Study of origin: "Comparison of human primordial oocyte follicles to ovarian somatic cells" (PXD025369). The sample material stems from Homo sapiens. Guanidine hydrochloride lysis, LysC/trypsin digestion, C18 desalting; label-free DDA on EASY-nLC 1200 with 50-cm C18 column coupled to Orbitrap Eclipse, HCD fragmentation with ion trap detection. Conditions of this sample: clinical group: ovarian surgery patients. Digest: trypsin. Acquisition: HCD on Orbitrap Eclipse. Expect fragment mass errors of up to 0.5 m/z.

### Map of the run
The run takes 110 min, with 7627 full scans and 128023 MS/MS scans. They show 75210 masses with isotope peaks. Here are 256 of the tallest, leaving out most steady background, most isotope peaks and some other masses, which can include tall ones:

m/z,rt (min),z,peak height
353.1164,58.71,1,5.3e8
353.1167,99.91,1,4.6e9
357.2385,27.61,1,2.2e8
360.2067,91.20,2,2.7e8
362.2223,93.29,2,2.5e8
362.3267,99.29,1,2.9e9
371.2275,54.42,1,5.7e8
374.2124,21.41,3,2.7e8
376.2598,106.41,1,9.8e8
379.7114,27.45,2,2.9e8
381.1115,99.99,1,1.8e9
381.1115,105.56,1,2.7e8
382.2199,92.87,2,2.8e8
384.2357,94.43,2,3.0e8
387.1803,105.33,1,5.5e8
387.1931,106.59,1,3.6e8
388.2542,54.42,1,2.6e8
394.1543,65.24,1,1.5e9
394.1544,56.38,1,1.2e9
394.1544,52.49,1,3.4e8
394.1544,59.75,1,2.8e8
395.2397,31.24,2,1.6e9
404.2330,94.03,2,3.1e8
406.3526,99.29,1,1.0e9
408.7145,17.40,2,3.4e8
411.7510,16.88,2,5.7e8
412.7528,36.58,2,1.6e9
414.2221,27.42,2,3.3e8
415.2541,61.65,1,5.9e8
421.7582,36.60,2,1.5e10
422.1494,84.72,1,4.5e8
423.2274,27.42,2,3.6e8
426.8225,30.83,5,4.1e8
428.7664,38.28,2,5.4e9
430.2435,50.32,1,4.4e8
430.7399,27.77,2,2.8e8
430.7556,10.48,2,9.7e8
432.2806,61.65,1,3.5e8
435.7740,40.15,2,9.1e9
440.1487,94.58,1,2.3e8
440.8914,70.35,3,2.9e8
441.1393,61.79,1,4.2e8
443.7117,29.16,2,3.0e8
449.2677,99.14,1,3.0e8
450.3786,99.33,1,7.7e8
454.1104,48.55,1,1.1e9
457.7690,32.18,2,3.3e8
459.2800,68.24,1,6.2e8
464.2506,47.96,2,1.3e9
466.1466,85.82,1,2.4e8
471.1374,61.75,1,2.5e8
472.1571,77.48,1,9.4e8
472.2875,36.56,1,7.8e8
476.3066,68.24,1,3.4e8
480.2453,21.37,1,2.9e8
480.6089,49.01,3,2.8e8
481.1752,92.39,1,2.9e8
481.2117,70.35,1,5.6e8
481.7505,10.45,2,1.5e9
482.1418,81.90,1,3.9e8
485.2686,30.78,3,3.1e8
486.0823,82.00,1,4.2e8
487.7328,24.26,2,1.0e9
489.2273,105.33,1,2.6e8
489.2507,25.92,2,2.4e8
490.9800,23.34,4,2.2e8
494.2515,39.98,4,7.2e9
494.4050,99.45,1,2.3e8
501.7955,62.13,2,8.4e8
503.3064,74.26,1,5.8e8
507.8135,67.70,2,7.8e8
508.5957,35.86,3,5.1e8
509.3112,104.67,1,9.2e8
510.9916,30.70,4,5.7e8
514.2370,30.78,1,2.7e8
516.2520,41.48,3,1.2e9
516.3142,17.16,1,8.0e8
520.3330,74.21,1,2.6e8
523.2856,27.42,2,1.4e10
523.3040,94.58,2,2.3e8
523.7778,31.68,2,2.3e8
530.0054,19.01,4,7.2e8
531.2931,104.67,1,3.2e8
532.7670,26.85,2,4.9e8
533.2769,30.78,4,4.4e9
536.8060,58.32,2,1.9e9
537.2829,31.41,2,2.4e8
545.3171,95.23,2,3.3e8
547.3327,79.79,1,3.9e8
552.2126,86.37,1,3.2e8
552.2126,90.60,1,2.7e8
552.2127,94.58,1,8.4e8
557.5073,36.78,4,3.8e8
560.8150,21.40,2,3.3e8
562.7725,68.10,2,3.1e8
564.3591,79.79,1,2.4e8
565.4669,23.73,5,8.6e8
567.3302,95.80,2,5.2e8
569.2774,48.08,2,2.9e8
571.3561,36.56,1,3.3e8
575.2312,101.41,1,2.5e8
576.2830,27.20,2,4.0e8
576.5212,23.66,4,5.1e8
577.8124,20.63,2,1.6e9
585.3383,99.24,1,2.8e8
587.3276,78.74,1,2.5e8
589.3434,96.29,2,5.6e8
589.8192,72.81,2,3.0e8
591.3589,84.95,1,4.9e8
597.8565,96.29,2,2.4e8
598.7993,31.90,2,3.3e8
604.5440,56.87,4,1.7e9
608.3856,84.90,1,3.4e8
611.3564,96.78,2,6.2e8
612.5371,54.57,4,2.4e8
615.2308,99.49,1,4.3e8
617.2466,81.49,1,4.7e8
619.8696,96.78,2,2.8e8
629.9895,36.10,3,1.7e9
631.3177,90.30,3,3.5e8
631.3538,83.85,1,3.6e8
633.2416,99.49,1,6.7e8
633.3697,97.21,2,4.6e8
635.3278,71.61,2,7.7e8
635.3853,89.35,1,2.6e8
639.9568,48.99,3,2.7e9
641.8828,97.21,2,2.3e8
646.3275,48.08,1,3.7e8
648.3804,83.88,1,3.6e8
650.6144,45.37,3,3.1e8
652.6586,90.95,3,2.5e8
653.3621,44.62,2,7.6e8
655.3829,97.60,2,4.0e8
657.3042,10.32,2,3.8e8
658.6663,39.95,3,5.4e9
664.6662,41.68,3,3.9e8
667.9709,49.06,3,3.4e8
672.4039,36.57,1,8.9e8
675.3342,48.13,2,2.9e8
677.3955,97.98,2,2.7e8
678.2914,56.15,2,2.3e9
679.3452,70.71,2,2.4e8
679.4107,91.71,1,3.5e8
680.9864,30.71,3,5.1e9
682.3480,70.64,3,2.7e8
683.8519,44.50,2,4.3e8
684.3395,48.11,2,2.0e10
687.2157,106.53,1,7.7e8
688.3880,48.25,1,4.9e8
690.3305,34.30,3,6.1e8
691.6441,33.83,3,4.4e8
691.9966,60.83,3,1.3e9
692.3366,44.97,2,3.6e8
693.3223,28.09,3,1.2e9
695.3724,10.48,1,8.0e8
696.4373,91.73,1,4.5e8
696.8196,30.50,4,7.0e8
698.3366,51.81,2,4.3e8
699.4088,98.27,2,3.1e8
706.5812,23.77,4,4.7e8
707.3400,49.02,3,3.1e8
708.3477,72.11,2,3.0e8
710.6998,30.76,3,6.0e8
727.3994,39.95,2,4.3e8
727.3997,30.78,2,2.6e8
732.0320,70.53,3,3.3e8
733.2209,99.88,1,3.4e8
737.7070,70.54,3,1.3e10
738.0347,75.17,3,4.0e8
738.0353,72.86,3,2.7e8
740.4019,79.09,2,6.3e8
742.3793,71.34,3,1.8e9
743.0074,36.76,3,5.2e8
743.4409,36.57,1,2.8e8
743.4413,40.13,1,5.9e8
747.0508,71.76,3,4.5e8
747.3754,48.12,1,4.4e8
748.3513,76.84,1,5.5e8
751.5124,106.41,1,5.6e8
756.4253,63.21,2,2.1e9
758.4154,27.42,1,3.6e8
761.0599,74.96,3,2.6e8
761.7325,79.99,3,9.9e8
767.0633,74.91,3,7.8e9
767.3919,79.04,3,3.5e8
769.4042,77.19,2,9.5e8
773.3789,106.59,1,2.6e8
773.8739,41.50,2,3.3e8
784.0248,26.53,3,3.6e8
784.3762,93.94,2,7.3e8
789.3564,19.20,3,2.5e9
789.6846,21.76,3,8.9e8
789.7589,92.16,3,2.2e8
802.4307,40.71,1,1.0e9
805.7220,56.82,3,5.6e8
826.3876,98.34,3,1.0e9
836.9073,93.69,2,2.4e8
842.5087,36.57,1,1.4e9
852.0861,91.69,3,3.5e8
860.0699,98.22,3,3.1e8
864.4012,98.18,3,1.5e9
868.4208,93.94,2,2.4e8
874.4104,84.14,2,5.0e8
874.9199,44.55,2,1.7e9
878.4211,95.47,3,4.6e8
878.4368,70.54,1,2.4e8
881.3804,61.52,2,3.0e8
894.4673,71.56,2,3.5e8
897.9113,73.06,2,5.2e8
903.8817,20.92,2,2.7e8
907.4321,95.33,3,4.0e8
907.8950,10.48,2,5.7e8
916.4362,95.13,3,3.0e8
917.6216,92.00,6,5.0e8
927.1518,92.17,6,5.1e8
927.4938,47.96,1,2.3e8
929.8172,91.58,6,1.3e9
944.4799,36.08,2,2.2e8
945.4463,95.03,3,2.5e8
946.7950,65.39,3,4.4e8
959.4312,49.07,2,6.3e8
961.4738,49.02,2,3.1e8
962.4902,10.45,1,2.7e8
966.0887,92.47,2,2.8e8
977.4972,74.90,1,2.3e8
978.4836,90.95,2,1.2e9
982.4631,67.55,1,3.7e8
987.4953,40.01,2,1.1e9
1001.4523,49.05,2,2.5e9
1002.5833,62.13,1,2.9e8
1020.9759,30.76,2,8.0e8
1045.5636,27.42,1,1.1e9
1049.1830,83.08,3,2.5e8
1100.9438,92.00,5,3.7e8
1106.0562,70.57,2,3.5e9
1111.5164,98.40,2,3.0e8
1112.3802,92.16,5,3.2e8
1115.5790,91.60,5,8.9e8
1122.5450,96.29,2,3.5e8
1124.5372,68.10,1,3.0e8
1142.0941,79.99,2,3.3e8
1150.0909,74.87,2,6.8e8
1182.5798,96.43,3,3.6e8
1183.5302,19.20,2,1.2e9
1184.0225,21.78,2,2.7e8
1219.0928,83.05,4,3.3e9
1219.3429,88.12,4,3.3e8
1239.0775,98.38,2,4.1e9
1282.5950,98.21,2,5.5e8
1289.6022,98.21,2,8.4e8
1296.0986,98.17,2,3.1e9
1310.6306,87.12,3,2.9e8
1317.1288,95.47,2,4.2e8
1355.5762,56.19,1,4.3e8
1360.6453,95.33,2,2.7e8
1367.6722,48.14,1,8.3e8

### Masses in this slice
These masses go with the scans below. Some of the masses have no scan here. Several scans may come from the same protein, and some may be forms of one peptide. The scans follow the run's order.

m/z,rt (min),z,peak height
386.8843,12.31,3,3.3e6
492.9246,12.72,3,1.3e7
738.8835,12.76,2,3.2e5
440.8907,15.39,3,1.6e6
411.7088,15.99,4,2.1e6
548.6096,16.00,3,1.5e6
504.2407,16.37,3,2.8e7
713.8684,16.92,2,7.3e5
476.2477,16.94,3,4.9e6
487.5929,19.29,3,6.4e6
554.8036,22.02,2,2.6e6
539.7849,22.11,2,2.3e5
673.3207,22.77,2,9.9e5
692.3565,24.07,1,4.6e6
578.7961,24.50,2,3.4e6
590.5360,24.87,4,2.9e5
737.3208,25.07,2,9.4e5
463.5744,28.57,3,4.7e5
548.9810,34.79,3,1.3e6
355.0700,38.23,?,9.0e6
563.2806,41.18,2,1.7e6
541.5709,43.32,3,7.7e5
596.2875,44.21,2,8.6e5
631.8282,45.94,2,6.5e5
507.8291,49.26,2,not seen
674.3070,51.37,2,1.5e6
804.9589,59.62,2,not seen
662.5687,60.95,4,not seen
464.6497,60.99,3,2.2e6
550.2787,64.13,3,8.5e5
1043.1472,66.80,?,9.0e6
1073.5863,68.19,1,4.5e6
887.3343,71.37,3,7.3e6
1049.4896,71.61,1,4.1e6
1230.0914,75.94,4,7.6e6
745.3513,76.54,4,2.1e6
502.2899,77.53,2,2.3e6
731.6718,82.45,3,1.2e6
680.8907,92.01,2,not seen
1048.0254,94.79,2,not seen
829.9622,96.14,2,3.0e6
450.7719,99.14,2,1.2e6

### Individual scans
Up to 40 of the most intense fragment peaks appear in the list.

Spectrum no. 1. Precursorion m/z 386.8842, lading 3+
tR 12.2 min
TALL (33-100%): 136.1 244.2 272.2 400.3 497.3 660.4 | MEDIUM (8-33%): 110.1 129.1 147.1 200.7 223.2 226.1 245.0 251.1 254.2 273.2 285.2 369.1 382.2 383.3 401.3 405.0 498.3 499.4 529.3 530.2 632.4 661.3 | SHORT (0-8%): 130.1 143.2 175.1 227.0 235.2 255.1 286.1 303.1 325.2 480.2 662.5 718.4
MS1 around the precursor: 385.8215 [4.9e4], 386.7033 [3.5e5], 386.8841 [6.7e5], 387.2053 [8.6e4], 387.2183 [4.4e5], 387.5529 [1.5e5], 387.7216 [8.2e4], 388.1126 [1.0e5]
Fragment annotation: 147.1 = y(1), 303.1 = y(2), 400.3 = y(3), 200.7 = y(3)^2+, 499.4 = y(4), 254.2 = b(2), 325.2 = b(3), 382.2 = b(4), 497.3 = b(5), 660.4 = b(6), 285.2 = y(2)-H2O, 480.2 = b(5)-NH3, 226.1 = a(2), 129.1 = a(1) or y(1)-H2O, 136.1 = Imm-Y, 401.3 = y(3) M+1, 498.3 = b(5) M+1, 661.3 = b(6) M+1
Plausible peptides: {"RPAGDYVPRK": 0.99}

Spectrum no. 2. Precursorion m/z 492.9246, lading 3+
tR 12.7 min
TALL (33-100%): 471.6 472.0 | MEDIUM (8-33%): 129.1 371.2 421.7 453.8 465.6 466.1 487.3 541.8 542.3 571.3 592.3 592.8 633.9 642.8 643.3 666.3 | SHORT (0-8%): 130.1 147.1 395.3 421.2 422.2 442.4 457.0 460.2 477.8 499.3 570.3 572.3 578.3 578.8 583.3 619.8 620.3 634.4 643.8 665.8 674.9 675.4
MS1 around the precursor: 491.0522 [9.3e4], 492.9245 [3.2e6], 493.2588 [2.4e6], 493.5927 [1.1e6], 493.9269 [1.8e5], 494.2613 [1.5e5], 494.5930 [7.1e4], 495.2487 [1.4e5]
Fragment annotation: 147.1 = y(1), 453.8 = y(7)^2+, 371.2 = b(3), 442.4 = b(4), 571.3 = b(5), 421.2 = b(7)^2+, 477.8 = b(8)^2+, 541.8 = b(9)^2+, 592.3 = b(10)^2+, 666.3 = b(11)^2+, 129.1 = a(1) or y(1)-H2O, 487.3 = precursor-H2O^3+, 572.3 = b(5) M+1
Plausible peptides: {"RVDAENRLQTM[Oxidation]K": 0.99}

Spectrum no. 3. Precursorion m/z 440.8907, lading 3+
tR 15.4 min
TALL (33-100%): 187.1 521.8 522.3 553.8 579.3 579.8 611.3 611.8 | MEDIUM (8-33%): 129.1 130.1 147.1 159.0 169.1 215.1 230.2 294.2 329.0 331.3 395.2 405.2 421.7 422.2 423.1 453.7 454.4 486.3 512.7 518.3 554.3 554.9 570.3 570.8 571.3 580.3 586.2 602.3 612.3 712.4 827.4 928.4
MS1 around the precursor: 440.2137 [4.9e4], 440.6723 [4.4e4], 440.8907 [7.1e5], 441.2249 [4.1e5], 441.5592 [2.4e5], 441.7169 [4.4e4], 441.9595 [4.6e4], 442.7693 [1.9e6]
Relative to scan 2, this peptide measures about 156.10 Da lighter. Recurring here: scan 2's y(1) and y(7)^2+. Shifted by that mass: scan 2's b(3) to 215.1 (b(2) here).
Fragment annotation: 147.1 = y(1), 294.2 = y(2), 395.2 = y(3), 453.7 = y(7)^2+, 518.3 = y(8)^2+, 553.8 = y(9)^2+, 611.3 = y(10)^2+, 215.1 = b(2), 129.1 = y(1)-H2O, 602.3 = y(10)-H2O^2+, 187.1 = a(2)
Plausible peptides: {"VDAENRLQTM[Oxidation]K": 0.99}

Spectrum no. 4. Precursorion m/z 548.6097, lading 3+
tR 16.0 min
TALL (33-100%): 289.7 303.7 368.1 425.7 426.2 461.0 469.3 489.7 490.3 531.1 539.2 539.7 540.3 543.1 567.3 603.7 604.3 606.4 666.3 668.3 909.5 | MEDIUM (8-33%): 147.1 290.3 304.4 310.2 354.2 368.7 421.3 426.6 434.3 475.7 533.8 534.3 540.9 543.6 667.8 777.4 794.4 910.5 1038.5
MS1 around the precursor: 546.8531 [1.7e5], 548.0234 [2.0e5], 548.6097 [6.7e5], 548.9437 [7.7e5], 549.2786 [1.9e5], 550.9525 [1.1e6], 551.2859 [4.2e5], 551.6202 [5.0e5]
Fragment annotation: 147.1 = y(1), 310.2 = y(2), 567.3 = y(4), 666.3 = y(5), 794.4 = y(6), 909.5 = y(7), 1038.5 = y(8), 469.3 = b(4), 606.4 = b(5), 303.7 = b(5)^2+, 368.1 = b(6)^2+, 425.7 = b(7)^2+, 489.7 = b(8)^2+, 539.2 = b(9)^2+, 603.7 = b(10)^2+, 668.3 = b(11)^2+, 421.3 = y(3)-NH3, 777.4 = y(6)-NH3, 910.5 = y(7) M+1
Plausible peptides: {"LRAQHEDQVEQYK": 0.99}

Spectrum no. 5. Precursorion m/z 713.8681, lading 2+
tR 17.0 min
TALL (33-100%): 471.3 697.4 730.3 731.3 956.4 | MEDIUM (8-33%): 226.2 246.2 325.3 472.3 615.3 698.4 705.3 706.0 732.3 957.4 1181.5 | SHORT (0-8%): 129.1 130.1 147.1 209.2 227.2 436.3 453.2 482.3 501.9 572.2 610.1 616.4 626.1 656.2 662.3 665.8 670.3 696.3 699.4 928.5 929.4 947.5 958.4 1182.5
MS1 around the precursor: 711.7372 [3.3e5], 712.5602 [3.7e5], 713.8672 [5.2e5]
Fragment annotation: 147.1 = y(1), 246.2 = y(2), 471.3 = y(4), 697.4 = y(6), 615.3 = b(6), 730.3 = b(7), 956.4 = b(9), 1181.5 = b(11), 129.1 = y(1)-H2O, 130.1 = y(1)-NH3, 453.2 = y(4)-H2O, 928.5 = a(9), 472.3 = y(4) M+1, 698.4 = y(6) M+1, 731.3 = b(7) M+1, 957.4 = b(9) M+1, 1182.5 = b(11) M+1
Plausible peptides: {"NRSSAVDPEPQVK": 0.90}

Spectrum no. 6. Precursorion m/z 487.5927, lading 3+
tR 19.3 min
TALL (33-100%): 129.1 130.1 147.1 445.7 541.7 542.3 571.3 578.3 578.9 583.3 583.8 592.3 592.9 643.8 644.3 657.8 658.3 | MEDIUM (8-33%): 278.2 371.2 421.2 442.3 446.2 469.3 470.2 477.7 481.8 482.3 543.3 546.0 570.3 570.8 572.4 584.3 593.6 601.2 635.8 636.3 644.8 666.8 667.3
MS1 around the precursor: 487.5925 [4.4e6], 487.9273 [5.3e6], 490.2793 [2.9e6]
Relative to scan 2, this peptide measures about 16.00 Da lighter. Recurring here: that scan's b(3), b(4), b(5), b(7)^2+, b(8)^2+, b(9)^2+, b(10)^2+ and y(1). Shifted by that mass, divided by the ion's charge: that scan's y(7)^2+ to 445.7.
Fragment annotation: 147.1 = y(1), 278.2 = y(2), 445.7 = y(7)^2+, 546.0 = y(9)^2+, 371.2 = b(3), 442.3 = b(4), 571.3 = b(5), 421.2 = b(7)^2+, 477.7 = b(8)^2+, 541.7 = b(9)^2+, 592.3 = b(10)^2+, 657.8 = b(11)^2+, 667.3 = b(6)-H2O, 129.1 = a(1) or y(1)-H2O, 481.8 = precursor-H2O^3+
Plausible peptides: {"RVDAENRLQTMK": 0.99}

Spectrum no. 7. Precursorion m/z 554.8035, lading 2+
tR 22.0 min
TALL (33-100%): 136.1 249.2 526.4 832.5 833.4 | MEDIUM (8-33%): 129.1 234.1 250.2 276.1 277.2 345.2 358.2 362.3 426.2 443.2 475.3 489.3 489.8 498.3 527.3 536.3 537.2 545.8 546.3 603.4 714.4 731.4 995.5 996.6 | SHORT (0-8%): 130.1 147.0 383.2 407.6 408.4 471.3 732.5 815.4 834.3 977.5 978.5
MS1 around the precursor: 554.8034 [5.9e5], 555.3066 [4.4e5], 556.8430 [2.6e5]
Fragment annotation: 147.0 = y(1), 234.1 = y(2), 362.3 = y(3), 475.3 = y(4), 603.4 = y(5), 731.4 = y(6), 832.5 = y(7), 995.5 = y(8), 498.3 = y(8)^2+, 277.2 = b(2), 129.1 = y(1)-H2O, 345.2 = y(3)-NH3, 714.4 = y(6)-NH3, 815.4 = y(7)-NH3, 977.5 = y(8)-H2O, 978.5 = y(8)-NH3, 489.3 = b(4)-NH3, 249.2 = a(2), 545.8 = precursor-H2O^2+, 136.1 = Imm-Y, 732.5 = y(6) M+1, 833.4 = y(7) M+1, 996.6 = y(8) M+1
Plausible peptides: {"IYTQQIQSK": 0.99}

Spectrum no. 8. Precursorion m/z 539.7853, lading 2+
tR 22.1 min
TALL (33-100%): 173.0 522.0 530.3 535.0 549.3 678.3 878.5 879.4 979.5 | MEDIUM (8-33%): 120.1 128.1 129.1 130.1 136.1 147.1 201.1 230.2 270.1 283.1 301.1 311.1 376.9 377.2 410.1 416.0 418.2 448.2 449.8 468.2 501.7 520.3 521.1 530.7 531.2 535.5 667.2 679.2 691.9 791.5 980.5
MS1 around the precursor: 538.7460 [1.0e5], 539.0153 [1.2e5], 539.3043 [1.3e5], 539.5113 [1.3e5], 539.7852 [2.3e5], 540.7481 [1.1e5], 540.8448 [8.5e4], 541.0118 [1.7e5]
Fragment annotation: 147.1 = y(1), 377.2 = y(3), 448.2 = y(4), 549.3 = y(5), 678.3 = y(6), 791.5 = y(7), 878.5 = y(8), 979.5 = y(9), 201.1 = b(2), 530.3 = b(5), 129.1 = y(1)-H2O, 270.1 = b(3)-H2O, 173.0 = a(2), 530.7 = precursor-H2O^2+, 679.2 = y(6) M+1, 879.4 = y(8) M+1, 980.5 = y(9) M+1
Plausible peptides: {"VTSLETATEK": 0.99}

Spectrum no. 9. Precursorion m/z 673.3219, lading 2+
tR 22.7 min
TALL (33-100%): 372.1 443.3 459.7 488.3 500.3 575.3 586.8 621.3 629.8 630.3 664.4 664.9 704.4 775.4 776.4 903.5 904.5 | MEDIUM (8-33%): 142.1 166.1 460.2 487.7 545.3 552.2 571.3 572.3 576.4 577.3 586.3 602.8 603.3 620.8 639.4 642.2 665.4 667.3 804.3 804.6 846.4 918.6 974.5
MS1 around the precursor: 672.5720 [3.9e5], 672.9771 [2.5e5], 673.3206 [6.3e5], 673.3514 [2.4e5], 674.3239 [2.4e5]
Fragment annotation: 488.3 = y(4), 575.3 = y(5), 704.4 = y(6), 775.4 = y(7), 846.4 = y(8), 903.5 = y(9), 974.5 = y(10), 487.7 = y(10)^2+, 545.3 = y(11)^2+, 602.8 = y(12)^2+, 142.1 = b(1), 372.1 = b(3), 443.3 = b(4), 500.3 = b(5), 571.3 = b(6), 642.2 = b(7), 664.4 = precursor-H2O^2+, 776.4 = y(7) M+1, 904.5 = y(9) M+1
Plausible peptides: {"[Acetyl]-VDDAGAAESQRGK": 0.99}

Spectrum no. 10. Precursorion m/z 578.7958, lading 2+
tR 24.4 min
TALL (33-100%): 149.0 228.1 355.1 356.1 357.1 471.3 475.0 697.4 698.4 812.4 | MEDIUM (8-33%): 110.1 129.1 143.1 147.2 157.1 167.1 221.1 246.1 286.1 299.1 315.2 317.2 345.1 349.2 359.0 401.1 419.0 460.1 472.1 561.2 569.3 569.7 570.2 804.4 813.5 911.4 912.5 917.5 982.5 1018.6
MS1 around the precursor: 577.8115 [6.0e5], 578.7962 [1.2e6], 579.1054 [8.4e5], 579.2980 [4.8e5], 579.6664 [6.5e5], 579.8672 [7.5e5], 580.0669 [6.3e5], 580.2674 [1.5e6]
Compared with scan 5, the neutral mass is about 270.14 Da lighter. The peaks in common include scan 5's y(4) and y(6). Moved by the same mass: that scan's b(6) to 345.1 (b(4) here), b(7) to 460.1 (b(5) here).
Fragment annotation: 471.3 = y(4), 697.4 = y(6), 349.2 = y(6)^2+, 812.4 = y(7), 982.5 = y(9), 345.1 = b(4), 460.1 = b(5), 129.1 = y(1)-H2O, 157.1 = b(2)-H2O, 317.2 = a(4), 147.2 = y(1) or a(2), 228.1 = b(3)-H2O or y(2)-H2O, 246.1 = b(3) or y(2), 911.4 = y(8) or b(9), 569.7 = precursor-H2O^2+, 472.1 = y(4) M+1, 698.4 = y(6) M+1, 813.5 = y(7) M+1
Plausible peptides: {"SSAVDPEPQVK": 0.99}

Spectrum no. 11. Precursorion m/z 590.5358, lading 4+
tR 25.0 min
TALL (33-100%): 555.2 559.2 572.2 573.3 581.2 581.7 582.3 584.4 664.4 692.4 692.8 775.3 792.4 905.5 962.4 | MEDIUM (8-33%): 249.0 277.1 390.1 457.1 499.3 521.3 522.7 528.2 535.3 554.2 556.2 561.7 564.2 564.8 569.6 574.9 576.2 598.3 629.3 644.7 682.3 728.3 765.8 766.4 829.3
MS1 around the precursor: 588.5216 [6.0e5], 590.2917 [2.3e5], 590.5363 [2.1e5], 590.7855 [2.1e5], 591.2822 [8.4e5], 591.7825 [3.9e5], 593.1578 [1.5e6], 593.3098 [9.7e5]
Fragment annotation: 457.1 = y(4), 572.2 = y(5), 629.3 = y(6), 728.3 = y(7), 692.4 = y(15)^2+, 765.8 = y(16)^2+, 249.0 = b(5)^2+, 682.3 = b(7), 829.3 = b(8)
Plausible peptides: {"GPRGEQGFM[Oxidation]GNTGPTGAVGDRGPK": 0.90}

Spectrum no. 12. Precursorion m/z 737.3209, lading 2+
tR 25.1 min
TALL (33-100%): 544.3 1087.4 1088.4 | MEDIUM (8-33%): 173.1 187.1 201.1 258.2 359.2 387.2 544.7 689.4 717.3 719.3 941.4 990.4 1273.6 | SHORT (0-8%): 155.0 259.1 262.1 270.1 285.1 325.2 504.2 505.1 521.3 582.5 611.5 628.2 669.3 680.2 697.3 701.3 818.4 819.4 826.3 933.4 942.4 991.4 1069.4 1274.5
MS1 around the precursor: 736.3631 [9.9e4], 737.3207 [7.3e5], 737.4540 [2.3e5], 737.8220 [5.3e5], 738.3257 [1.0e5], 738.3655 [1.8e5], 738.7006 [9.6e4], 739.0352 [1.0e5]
Fragment annotation: 262.1 = y(2), 504.2 = y(4), 689.4 = y(6), 818.4 = y(7), 933.4 = y(8), 990.4 = y(9), 1087.4 = y(10), 544.3 = y(10)^2+, 1273.6 = y(12), 201.1 = b(2), 258.2 = b(3), 387.2 = b(4), 1069.4 = y(10)-H2O, 173.1 = a(2), 359.2 = a(4), 819.4 = y(7) M+1, 991.4 = y(9) M+1, 1088.4 = y(10) M+1, 1274.5 = y(12) M+1
Plausible peptides: {"AEGEPGDEGQLEDK": 0.99}

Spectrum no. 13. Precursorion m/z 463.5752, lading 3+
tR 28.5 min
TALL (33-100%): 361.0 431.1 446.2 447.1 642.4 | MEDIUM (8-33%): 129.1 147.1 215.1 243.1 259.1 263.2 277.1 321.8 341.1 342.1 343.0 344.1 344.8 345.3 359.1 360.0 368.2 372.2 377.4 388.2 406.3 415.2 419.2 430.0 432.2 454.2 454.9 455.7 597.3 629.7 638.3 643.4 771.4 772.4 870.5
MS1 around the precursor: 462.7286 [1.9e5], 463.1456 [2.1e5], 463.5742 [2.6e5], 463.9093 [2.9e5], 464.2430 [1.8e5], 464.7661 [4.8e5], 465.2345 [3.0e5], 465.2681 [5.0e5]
Fragment annotation: 147.1 = y(1), 432.2 = y(3), 642.4 = y(5), 321.8 = y(5)^2+, 771.4 = y(6), 870.5 = y(7), 638.3 = y(10)^2+, 243.1 = b(2), 372.2 = b(3), 129.1 = y(1)-H2O, 259.1 = y(2)-NH3, 415.2 = y(3)-NH3, 215.1 = a(2), 643.4 = y(5) M+1, 772.4 = y(6) M+1
Plausible peptides: {"IEEM[Oxidation]VEPLREK": 0.99}

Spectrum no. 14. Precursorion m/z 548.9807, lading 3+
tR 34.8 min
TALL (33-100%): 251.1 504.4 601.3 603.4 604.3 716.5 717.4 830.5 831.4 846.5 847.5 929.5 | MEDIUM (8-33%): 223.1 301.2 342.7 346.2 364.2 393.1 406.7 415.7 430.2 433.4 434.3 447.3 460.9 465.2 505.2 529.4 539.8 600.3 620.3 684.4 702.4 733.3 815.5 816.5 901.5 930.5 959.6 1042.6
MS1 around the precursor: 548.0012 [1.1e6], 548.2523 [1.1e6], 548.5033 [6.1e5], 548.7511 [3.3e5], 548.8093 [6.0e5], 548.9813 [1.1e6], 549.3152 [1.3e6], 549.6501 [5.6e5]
Fragment annotation: 346.2 = y(3), 433.4 = y(4), 504.4 = y(5), 603.4 = y(6), 716.5 = y(7), 815.5 = y(8), 601.3 = b(5), 301.2 = b(5)^2+, 702.4 = b(6), 830.5 = b(7), 415.7 = b(7)^2+, 929.5 = b(8), 465.2 = b(8)^2+, 1042.6 = b(9), 684.4 = b(6)-H2O, 406.7 = b(7)-H2O^2+, 505.2 = y(5) M+1, 604.3 = y(6) M+1, 717.4 = y(7) M+1, 816.5 = y(8) M+1, 831.4 = b(7) M+1, 930.5 = b(8) M+1
Plausible peptides: {"IRTTETQVLVASAQK": 0.99}

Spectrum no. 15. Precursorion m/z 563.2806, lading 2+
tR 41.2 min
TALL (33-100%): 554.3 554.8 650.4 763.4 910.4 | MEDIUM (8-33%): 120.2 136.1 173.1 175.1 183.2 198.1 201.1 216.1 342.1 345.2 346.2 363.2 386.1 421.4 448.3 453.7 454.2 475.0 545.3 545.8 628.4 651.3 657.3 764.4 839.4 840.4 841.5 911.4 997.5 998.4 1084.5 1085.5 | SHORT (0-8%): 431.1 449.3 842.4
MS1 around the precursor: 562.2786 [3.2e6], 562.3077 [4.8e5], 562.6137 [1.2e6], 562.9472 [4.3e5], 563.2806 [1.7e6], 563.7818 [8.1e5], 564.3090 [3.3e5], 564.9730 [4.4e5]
Fragment annotation: 175.1 = y(1), 448.3 = y(4), 650.4 = y(6), 763.4 = y(7), 910.4 = y(8), 997.5 = y(9), 216.1 = b(2), 363.2 = b(3), 431.1 = y(4)-NH3, 198.1 = b(2)-H2O, 345.2 = b(3)-H2O, 545.3 = b(5)-H2O or y(5)-H2O, 554.3 = precursor-H2O^2+, 120.2 = Imm-F, 449.3 = y(4) M+1, 651.3 = y(6) M+1, 764.4 = y(7) M+1, 911.4 = y(8) M+1, 998.4 = y(9) M+1
Plausible peptides: {"QSFLSDSSVR": 0.99}

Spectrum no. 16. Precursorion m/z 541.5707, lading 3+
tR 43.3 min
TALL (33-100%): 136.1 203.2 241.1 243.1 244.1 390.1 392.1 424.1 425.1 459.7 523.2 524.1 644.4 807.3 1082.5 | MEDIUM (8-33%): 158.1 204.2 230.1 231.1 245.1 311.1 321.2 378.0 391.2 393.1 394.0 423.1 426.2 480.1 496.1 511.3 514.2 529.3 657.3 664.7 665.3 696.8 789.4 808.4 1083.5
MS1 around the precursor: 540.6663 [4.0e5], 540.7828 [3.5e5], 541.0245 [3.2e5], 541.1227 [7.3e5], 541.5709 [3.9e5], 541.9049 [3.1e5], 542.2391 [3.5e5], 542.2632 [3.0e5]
Fragment annotation: 529.3 = y(5), 644.4 = y(6), 807.3 = y(7), 1082.5 = y(9), 696.8 = y(11)^2+, 394.0 = b(3), 511.3 = y(5)-H2O, 789.4 = y(7)-H2O, 523.2 = b(4)-H2O, 203.2 = a(2), 136.1 = Imm-Y, 808.4 = y(7) M+1, 1083.5 = y(9) M+1
Plausible peptides: {"MVYM[Oxidation]FQYDSTHGK": 0.98}

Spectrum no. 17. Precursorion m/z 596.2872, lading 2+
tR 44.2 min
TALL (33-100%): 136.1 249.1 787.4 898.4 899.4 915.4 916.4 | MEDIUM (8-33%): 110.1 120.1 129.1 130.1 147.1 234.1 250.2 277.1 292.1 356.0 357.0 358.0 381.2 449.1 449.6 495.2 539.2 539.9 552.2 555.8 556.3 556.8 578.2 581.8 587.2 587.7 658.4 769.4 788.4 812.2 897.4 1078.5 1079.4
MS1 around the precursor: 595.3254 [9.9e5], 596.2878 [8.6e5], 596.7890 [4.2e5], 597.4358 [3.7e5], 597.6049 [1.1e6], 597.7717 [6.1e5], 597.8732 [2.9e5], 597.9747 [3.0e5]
Fragment annotation: 147.1 = y(1), 234.1 = y(2), 381.2 = y(3), 495.2 = y(4), 658.4 = y(5), 787.4 = y(6), 915.4 = y(7), 1078.5 = y(8), 539.9 = y(8)^2+, 277.1 = b(2), 129.1 = y(1)-H2O, 769.4 = y(6)-H2O, 897.4 = y(7)-H2O, 898.4 = y(7)-NH3, 249.1 = a(2), 587.2 = precursor-H2O^2+, 120.1 = Imm-F, 136.1 = Imm-Y, 788.4 = y(6) M+1, 899.4 = y(7)-NH3 M+1, 916.4 = y(7) M+1, 1079.4 = y(8) M+1
Plausible peptides: {"LYQEYNFSK": 0.99}

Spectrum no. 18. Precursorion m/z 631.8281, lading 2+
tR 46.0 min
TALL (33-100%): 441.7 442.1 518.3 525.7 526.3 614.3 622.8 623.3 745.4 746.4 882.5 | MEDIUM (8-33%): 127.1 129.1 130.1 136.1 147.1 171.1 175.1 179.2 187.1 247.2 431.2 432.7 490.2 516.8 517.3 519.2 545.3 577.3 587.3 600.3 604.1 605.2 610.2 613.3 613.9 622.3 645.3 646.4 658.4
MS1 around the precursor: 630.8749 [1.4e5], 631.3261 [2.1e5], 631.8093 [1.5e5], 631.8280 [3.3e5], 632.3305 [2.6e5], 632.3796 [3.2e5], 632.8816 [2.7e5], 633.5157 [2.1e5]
Fragment annotation: 175.1 = y(1), 545.3 = y(4), 658.4 = y(5), 745.4 = y(6), 882.5 = y(7), 441.7 = y(7)^2+, 525.7 = y(9)^2+, 518.3 = b(5), 605.2 = b(6), 587.3 = b(6)-H2O, 490.2 = a(5), 577.3 = a(6), 622.8 = precursor-H2O^2+, 519.2 = b(5) M+1, 746.4 = y(6) M+1
Plausible peptides: {"[Gln->pyro-Glu]-QTPAHSLEQLR": 0.99}

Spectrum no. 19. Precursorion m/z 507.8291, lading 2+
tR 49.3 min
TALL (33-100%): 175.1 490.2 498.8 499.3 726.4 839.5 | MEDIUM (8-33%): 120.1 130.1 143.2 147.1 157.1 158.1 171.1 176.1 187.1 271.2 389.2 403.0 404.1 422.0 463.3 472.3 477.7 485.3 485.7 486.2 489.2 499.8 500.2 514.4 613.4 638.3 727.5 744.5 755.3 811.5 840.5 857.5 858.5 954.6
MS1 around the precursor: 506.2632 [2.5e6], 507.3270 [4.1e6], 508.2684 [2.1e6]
Fragment annotation: no assignments
Plausible peptides: none found

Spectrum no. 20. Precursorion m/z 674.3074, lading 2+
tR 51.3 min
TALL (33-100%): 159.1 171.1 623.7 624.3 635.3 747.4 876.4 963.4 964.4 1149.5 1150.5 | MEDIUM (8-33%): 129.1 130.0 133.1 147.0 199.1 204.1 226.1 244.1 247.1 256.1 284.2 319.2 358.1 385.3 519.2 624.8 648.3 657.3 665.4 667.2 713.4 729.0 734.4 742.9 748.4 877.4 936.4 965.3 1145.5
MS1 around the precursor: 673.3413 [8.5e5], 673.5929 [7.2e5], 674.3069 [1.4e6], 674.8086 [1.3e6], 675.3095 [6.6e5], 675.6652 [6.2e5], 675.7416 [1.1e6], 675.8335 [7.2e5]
Fragment annotation: 147.0 = y(1), 204.1 = y(2), 319.2 = y(3), 519.2 = y(5), 648.3 = y(6), 747.4 = y(7), 876.4 = y(8), 963.4 = y(9), 1149.5 = y(10), 623.7 = y(11)^2+, 199.1 = b(2), 385.3 = b(3), 129.1 = y(1)-H2O, 171.1 = a(2), 665.4 = precursor-H2O^2+, 159.1 = Imm-W, 748.4 = y(7) M+1, 877.4 = y(8) M+1, 964.4 = y(9) M+1, 1150.5 = y(10) M+1
Plausible peptides: {"TPWSEVEEADGK": 0.99}

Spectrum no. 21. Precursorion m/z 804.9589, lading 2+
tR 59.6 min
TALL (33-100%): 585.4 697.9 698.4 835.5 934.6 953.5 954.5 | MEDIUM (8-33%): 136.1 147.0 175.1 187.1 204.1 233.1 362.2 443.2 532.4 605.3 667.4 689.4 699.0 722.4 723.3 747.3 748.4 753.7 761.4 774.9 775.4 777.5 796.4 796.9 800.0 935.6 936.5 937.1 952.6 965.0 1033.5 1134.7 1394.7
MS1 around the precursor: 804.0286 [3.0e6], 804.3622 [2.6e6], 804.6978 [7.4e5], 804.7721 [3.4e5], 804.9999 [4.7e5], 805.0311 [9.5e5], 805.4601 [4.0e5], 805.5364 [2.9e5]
Fragment annotation: 147.0 = y(1), 204.1 = y(2), 585.4 = y(7), 722.4 = y(8), 835.5 = y(9), 934.6 = y(10), 1134.7 = y(12), 1394.7 = y(14), 697.9 = y(14)^2+, 748.4 = y(15)^2+, 187.1 = a(2) or y(2)-NH3, 136.1 = Imm-Y, 723.3 = y(8) M+1, 935.6 = y(10) M+1
Plausible peptides: {"LTPYTVVLHGPAGVGK": 0.99}

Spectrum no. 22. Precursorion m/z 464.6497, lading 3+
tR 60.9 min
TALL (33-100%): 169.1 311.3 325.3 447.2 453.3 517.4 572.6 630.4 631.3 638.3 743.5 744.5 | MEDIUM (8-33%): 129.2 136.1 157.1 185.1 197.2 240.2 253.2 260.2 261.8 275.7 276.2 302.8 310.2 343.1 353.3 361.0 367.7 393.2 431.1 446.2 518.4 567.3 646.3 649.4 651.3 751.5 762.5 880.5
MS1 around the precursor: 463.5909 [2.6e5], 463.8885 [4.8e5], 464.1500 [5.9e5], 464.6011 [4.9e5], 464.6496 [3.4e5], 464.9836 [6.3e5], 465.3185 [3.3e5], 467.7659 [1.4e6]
Fragment annotation: 260.2 = y(2), 517.4 = y(5), 630.4 = y(6), 743.5 = y(7), 453.3 = b(4), 275.7 = b(5)^2+, 649.4 = b(6), 325.3 = b(6)^2+, 762.5 = b(7), 567.3 = b(11)^2+, 240.2 = b(2)-NH3, 129.2 = b(2)^2+ or y(1)-H2O, 518.4 = y(5) M+1, 631.3 = y(6) M+1, 744.5 = y(7) M+1
Plausible peptides: {"KKPVPVLLGSLLK": 0.99}

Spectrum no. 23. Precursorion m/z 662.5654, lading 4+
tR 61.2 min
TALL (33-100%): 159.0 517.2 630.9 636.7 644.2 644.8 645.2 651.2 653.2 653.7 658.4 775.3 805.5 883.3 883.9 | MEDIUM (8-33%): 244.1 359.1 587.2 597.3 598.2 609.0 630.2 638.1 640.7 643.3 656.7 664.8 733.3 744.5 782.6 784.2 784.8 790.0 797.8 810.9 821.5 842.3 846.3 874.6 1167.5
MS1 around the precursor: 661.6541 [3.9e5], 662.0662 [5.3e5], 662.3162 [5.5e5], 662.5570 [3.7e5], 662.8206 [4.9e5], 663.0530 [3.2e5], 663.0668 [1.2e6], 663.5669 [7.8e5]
Fragment annotation: no assignments
Plausible peptides: unassigned

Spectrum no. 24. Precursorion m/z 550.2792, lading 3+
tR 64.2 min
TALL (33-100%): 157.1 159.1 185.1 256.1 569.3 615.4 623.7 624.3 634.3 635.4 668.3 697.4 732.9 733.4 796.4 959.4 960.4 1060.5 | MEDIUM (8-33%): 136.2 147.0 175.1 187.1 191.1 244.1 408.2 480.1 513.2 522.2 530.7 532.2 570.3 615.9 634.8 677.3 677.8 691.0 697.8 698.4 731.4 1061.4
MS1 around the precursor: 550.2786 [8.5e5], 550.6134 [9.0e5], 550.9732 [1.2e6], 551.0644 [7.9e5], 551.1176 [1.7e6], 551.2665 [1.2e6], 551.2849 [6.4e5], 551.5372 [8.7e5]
Fragment annotation: 175.1 = y(1), 569.3 = y(4), 668.3 = y(5), 796.4 = y(6), 959.4 = y(7), 480.1 = y(7)^2+, 1060.5 = y(8), 530.7 = y(8)^2+, 623.7 = y(9)^2+, 697.4 = y(10)^2+, 732.9 = y(11)^2+, 185.1 = b(2), 256.1 = b(3), 157.1 = a(2) or y(1)-H2O, 522.2 = y(8)-NH3^2+ or y(8)-H2O^2+, 136.2 = Imm-Y, 159.1 = Imm-W, 960.4 = y(7) M+1, 1061.4 = y(8) M+1
Plausible peptides: {"ALAFWTYQVHQER": 0.99}

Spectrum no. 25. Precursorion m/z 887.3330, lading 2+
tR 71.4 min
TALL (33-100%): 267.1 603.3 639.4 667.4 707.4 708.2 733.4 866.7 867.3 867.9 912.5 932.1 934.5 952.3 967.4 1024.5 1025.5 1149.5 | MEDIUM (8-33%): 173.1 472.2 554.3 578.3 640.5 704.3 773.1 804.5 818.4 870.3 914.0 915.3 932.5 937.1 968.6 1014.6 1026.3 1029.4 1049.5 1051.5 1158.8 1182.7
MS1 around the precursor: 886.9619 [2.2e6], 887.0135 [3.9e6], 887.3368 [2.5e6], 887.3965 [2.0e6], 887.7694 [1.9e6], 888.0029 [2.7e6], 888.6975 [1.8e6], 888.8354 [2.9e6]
Fragment annotation: no assignments
Plausible peptides: unidentified

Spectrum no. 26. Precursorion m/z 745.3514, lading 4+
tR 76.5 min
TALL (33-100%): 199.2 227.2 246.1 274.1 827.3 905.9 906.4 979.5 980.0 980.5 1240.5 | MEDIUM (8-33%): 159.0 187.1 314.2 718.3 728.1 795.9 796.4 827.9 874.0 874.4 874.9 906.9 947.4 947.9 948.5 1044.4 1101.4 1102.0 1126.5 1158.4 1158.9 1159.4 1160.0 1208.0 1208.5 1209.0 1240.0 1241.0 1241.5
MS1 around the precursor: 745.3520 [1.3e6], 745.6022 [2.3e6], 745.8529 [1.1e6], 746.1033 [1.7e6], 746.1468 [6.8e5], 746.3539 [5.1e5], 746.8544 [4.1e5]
Fragment annotation: 905.9 = y(16)^2+, 979.5 = y(17)^2+, 1044.4 = y(18)^2+, 1101.4 = y(19)^2+, 1158.9 = y(20)^2+, 1240.5 = y(21)^2+, 827.3 = y(21)^3+, 227.2 = b(2), 314.2 = b(3), 874.4 = b(7)-H2O, 1208.5 = b(10)-NH3, 199.2 = a(2), 159.0 = Imm-W
Plausible peptides: {"LISWYDNEFGYSNRVVDLM[Oxidation]AHM[Oxidation]ASK": 0.90}

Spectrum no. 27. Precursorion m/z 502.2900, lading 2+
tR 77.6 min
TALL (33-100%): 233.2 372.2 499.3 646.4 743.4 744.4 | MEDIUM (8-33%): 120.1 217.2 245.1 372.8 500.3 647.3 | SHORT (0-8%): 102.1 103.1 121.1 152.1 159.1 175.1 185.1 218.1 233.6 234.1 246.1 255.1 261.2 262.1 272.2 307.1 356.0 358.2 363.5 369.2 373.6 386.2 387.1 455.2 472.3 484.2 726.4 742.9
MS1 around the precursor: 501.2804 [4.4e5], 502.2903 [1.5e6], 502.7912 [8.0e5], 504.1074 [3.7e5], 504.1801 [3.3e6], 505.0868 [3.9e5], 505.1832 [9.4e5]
Fragment annotation: 175.1 = y(1), 272.2 = y(2), 386.2 = y(3), 499.3 = y(4), 646.4 = y(5), 743.4 = y(6), 372.2 = y(6)^2+, 261.2 = b(2), 358.2 = b(3), 255.1 = y(2)-NH3, 726.4 = y(6)-NH3, 233.2 = a(2), 387.1 = y(3) M+1, 500.3 = y(4) M+1, 647.3 = y(5) M+1, 744.4 = y(6) M+1
Plausible peptides: {"FIPFLNPR": 0.99}

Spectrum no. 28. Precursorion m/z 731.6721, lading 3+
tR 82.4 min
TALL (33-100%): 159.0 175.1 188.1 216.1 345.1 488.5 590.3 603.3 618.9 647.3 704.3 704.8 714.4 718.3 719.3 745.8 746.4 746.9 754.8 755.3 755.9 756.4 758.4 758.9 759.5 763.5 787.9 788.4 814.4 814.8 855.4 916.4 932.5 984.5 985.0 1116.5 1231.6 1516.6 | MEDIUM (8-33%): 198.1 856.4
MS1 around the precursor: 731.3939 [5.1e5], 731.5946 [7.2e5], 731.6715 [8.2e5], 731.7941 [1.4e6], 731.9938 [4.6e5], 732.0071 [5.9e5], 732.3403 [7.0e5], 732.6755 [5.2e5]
Fragment annotation: 175.1 = y(1), 603.3 = y(5), 718.3 = y(6), 855.4 = y(7), 1116.5 = y(9), 1231.6 = y(10), 1516.6 = y(13), 758.9 = y(13)^2+, 916.4 = y(15)^2+, 216.1 = b(2), 198.1 = b(2)-H2O, 345.1 = b(3)-H2O, 188.1 = a(2), 159.0 = Imm-W, 719.3 = y(6) M+1, 856.4 = y(7) M+1
Plausible peptides: {"NTFWQGDIDNFHDDVTLR": 0.99}

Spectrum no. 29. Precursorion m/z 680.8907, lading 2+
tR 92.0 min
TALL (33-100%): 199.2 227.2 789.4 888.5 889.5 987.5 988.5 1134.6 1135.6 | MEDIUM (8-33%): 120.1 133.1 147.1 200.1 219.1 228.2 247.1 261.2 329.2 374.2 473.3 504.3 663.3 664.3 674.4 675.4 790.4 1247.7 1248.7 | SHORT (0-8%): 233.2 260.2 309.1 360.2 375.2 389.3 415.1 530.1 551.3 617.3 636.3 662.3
Fragment annotation: 147.1 = y(1), 260.2 = y(2), 389.3 = y(3), 504.3 = y(4), 617.3 = y(5), 674.4 = y(6), 789.4 = y(7), 888.5 = y(8), 987.5 = y(9), 1134.6 = y(10), 1247.7 = y(11), 227.2 = b(2), 374.2 = b(3), 473.3 = b(4), 199.2 = a(2), 120.1 = Imm-F, 375.2 = b(3) M+1, 675.4 = y(6) M+1, 790.4 = y(7) M+1, 889.5 = y(8) M+1, 988.5 = y(9) M+1, 1135.6 = y(10) M+1
Plausible peptides: {"ILFVVDGLDELK": 0.99}

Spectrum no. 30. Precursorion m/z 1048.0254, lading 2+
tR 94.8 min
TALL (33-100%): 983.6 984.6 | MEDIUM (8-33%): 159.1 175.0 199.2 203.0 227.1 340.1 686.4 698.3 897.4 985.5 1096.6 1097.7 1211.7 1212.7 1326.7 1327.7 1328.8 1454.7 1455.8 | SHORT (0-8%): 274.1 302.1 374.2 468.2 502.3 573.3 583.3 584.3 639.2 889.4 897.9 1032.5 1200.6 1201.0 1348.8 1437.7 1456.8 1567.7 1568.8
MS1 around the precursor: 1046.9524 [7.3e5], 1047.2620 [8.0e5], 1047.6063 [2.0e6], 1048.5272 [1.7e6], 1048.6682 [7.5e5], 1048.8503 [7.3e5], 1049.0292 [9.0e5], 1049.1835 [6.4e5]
Fragment annotation: 175.0 = y(1), 374.2 = y(3), 502.3 = y(4), 573.3 = y(5), 686.4 = y(6), 983.6 = y(9), 1096.6 = y(10), 1211.7 = y(11), 1326.7 = y(12), 1454.7 = y(13), 1567.7 = y(14), 897.4 = y(16)^2+, 302.1 = b(2), 1437.7 = y(13)-NH3, 274.1 = a(2), 159.1 = Imm-W, 984.6 = y(9) M+1, 1097.7 = y(10) M+1, 1212.7 = y(11) M+1, 1327.7 = y(12) M+1, 1455.8 = y(13) M+1, 1568.8 = y(14) M+1
Plausible peptides: {"DWPELQDDIPSILAQAQR": 0.99}

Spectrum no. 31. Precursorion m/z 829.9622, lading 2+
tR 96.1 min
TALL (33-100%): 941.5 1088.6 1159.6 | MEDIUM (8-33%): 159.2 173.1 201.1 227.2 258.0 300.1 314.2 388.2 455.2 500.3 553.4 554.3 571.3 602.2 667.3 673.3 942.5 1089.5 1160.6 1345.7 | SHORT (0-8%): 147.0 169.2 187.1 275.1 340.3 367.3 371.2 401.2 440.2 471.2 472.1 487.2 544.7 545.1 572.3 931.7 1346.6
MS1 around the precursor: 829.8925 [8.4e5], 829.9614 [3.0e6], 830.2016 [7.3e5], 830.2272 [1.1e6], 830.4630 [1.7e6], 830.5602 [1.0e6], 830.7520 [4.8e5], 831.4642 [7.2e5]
Fragment annotation: 147.0 = y(1), 275.1 = y(2), 388.2 = y(3), 487.2 = y(4), 602.2 = y(5), 941.5 = y(8), 471.2 = y(8)^2+, 1088.6 = y(9), 544.7 = y(9)^2+, 1159.6 = y(10), 1345.7 = y(11), 673.3 = y(11)^2+, 201.1 = b(2), 314.2 = b(3), 500.3 = b(4), 571.3 = b(5), 371.2 = y(3)-NH3, 553.4 = b(5)-H2O, 173.1 = a(2), 159.2 = Imm-W, 572.3 = b(5) M+1, 942.5 = y(8) M+1, 1089.5 = y(9) M+1, 1160.6 = y(10) M+1, 1346.6 = y(11) M+1
Plausible peptides: {"SLLWAFPLEDVLQK": 0.99}

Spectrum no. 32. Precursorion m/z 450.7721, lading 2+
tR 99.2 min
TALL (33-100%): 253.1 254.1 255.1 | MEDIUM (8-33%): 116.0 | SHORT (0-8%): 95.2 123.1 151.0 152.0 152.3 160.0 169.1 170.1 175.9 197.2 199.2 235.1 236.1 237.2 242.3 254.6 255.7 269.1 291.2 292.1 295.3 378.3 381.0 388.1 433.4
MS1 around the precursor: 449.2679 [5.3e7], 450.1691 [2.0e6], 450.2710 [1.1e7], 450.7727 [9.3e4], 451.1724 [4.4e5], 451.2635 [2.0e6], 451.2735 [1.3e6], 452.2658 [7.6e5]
Fragment annotation: no assignments
Plausible peptides: unidentified

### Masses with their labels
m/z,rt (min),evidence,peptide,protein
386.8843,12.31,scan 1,RPAGDYVPRK,TCEAL6
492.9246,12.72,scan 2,RVDAENRLQTM[Oxidation]K,LMNA
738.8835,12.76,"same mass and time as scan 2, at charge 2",RVDAENRLQTM[Oxidation]K,LMNA
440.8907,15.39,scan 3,VDAENRLQTM[Oxidation]K,LMNA
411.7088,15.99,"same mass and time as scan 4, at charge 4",LRAQHEDQVEQYK,LMNA
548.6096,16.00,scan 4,LRAQHEDQVEQYK,LMNA
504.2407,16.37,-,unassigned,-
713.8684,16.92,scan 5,NRSSAVDPEPQVK,HP1BP3
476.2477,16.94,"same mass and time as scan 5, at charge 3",NRSSAVDPEPQVK,HP1BP3
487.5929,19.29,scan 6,RVDAENRLQTMK,LMNA
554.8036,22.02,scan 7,IYTQQIQSK,CCNB1IP1
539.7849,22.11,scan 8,VTSLETATEK,CCDC88C
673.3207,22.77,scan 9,[Acetyl]-VDDAGAAESQRGK,OOEP
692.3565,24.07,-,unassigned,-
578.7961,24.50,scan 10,SSAVDPEPQVK,HP1BP3
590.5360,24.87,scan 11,GPRGEQGFM[Oxidation]GNTGPTGAVGDRGPK,COL4A2
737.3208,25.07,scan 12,AEGEPGDEGQLEDK,TCEAL6
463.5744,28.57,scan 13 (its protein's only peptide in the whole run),IEEM[Oxidation]VEPLREK,UXS1 (rests on one peptide)
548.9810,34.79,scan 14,IRTTETQVLVASAQK,HARS1
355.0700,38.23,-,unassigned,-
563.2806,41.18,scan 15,QSFLSDSSVR,NLRP7
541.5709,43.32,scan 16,MVYM[Oxidation]FQYDSTHGK,GAPDH
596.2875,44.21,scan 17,LYQEYNFSK,CCNB1IP1
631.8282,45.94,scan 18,[Gln->pyro-Glu]-QTPAHSLEQLR,OOEP
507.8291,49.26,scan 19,unassigned,-
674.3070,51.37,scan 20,TPWSEVEEADGK,NLRP7
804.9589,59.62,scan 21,LTPYTVVLHGPAGVGK,NLRP7
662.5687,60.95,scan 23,unassigned,-
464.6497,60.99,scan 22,KKPVPVLLGSLLK,NLRP7
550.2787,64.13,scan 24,ALAFWTYQVHQER,CCNB1IP1
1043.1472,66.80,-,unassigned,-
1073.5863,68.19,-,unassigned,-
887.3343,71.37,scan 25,unassigned,-
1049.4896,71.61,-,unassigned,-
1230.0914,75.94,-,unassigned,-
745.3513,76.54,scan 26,LISWYDNEFGYSNRVVDLM[Oxidation]AHM[Oxidation]ASK,GAPDH
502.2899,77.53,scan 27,FIPFLNPR,NLRP7
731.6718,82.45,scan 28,NTFWQGDIDNFHDDVTLR,NLRP7
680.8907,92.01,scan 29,ILFVVDGLDELK,NLRP7
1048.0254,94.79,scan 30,DWPELQDDIPSILAQAQR,NLRP7
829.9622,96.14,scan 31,SLLWAFPLEDVLQK,NLRP7
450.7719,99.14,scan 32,unassigned,-

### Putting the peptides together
- Scans 1 and 12: 2 peptides of Transcription elongation factor A protein-like 6 (TCEAL6, Q6IPX3). These scans cover residues 50-63 and 100-109 of its 200 residues.
- Scans 2, 3, 4 and 6: 3 peptides of Prelamin-A/C (LMNA, P02545). These scans cover residues 190-201 and 248-260 of its 664 residues.
- Scans 5 and 10: 2 peptides of Heterochromatin protein 1-binding protein 3 (HP1BP3, Q5SSJ5). These scans cover residues 246-258 of its 553 residues.
- Scans 7, 17 and 24: 3 peptides of E3 ubiquitin-protein ligase CCNB1IP1 (CCNB1IP1, Q9NPC3). These scans cover residues 92-113 and 124-132 of its 277 residues.
- Scans 9 and 18: 2 peptides of Oocyte-expressed protein homolog (OOEP, A6NGQ2). These scans cover residues 2-25 of its 149 residues.
- Scans 15, 20, 21, 22, 27, 28, 29, 30 and 31: 9 peptides of NACHT, LRR and PYD domains-containing protein 7 (NLRP7, Q8WX94). These scans cover residues 27-52, 136-153, 157-164, 169-184, 230-259, 276-288 and 684-693 of its 980 residues.
- Scans 16 and 26: 2 peptides of Glyceraldehyde-3-phosphate dehydrogenase (GAPDH, P04406). These scans cover residues 43-55 and 310-334 of its 335 residues.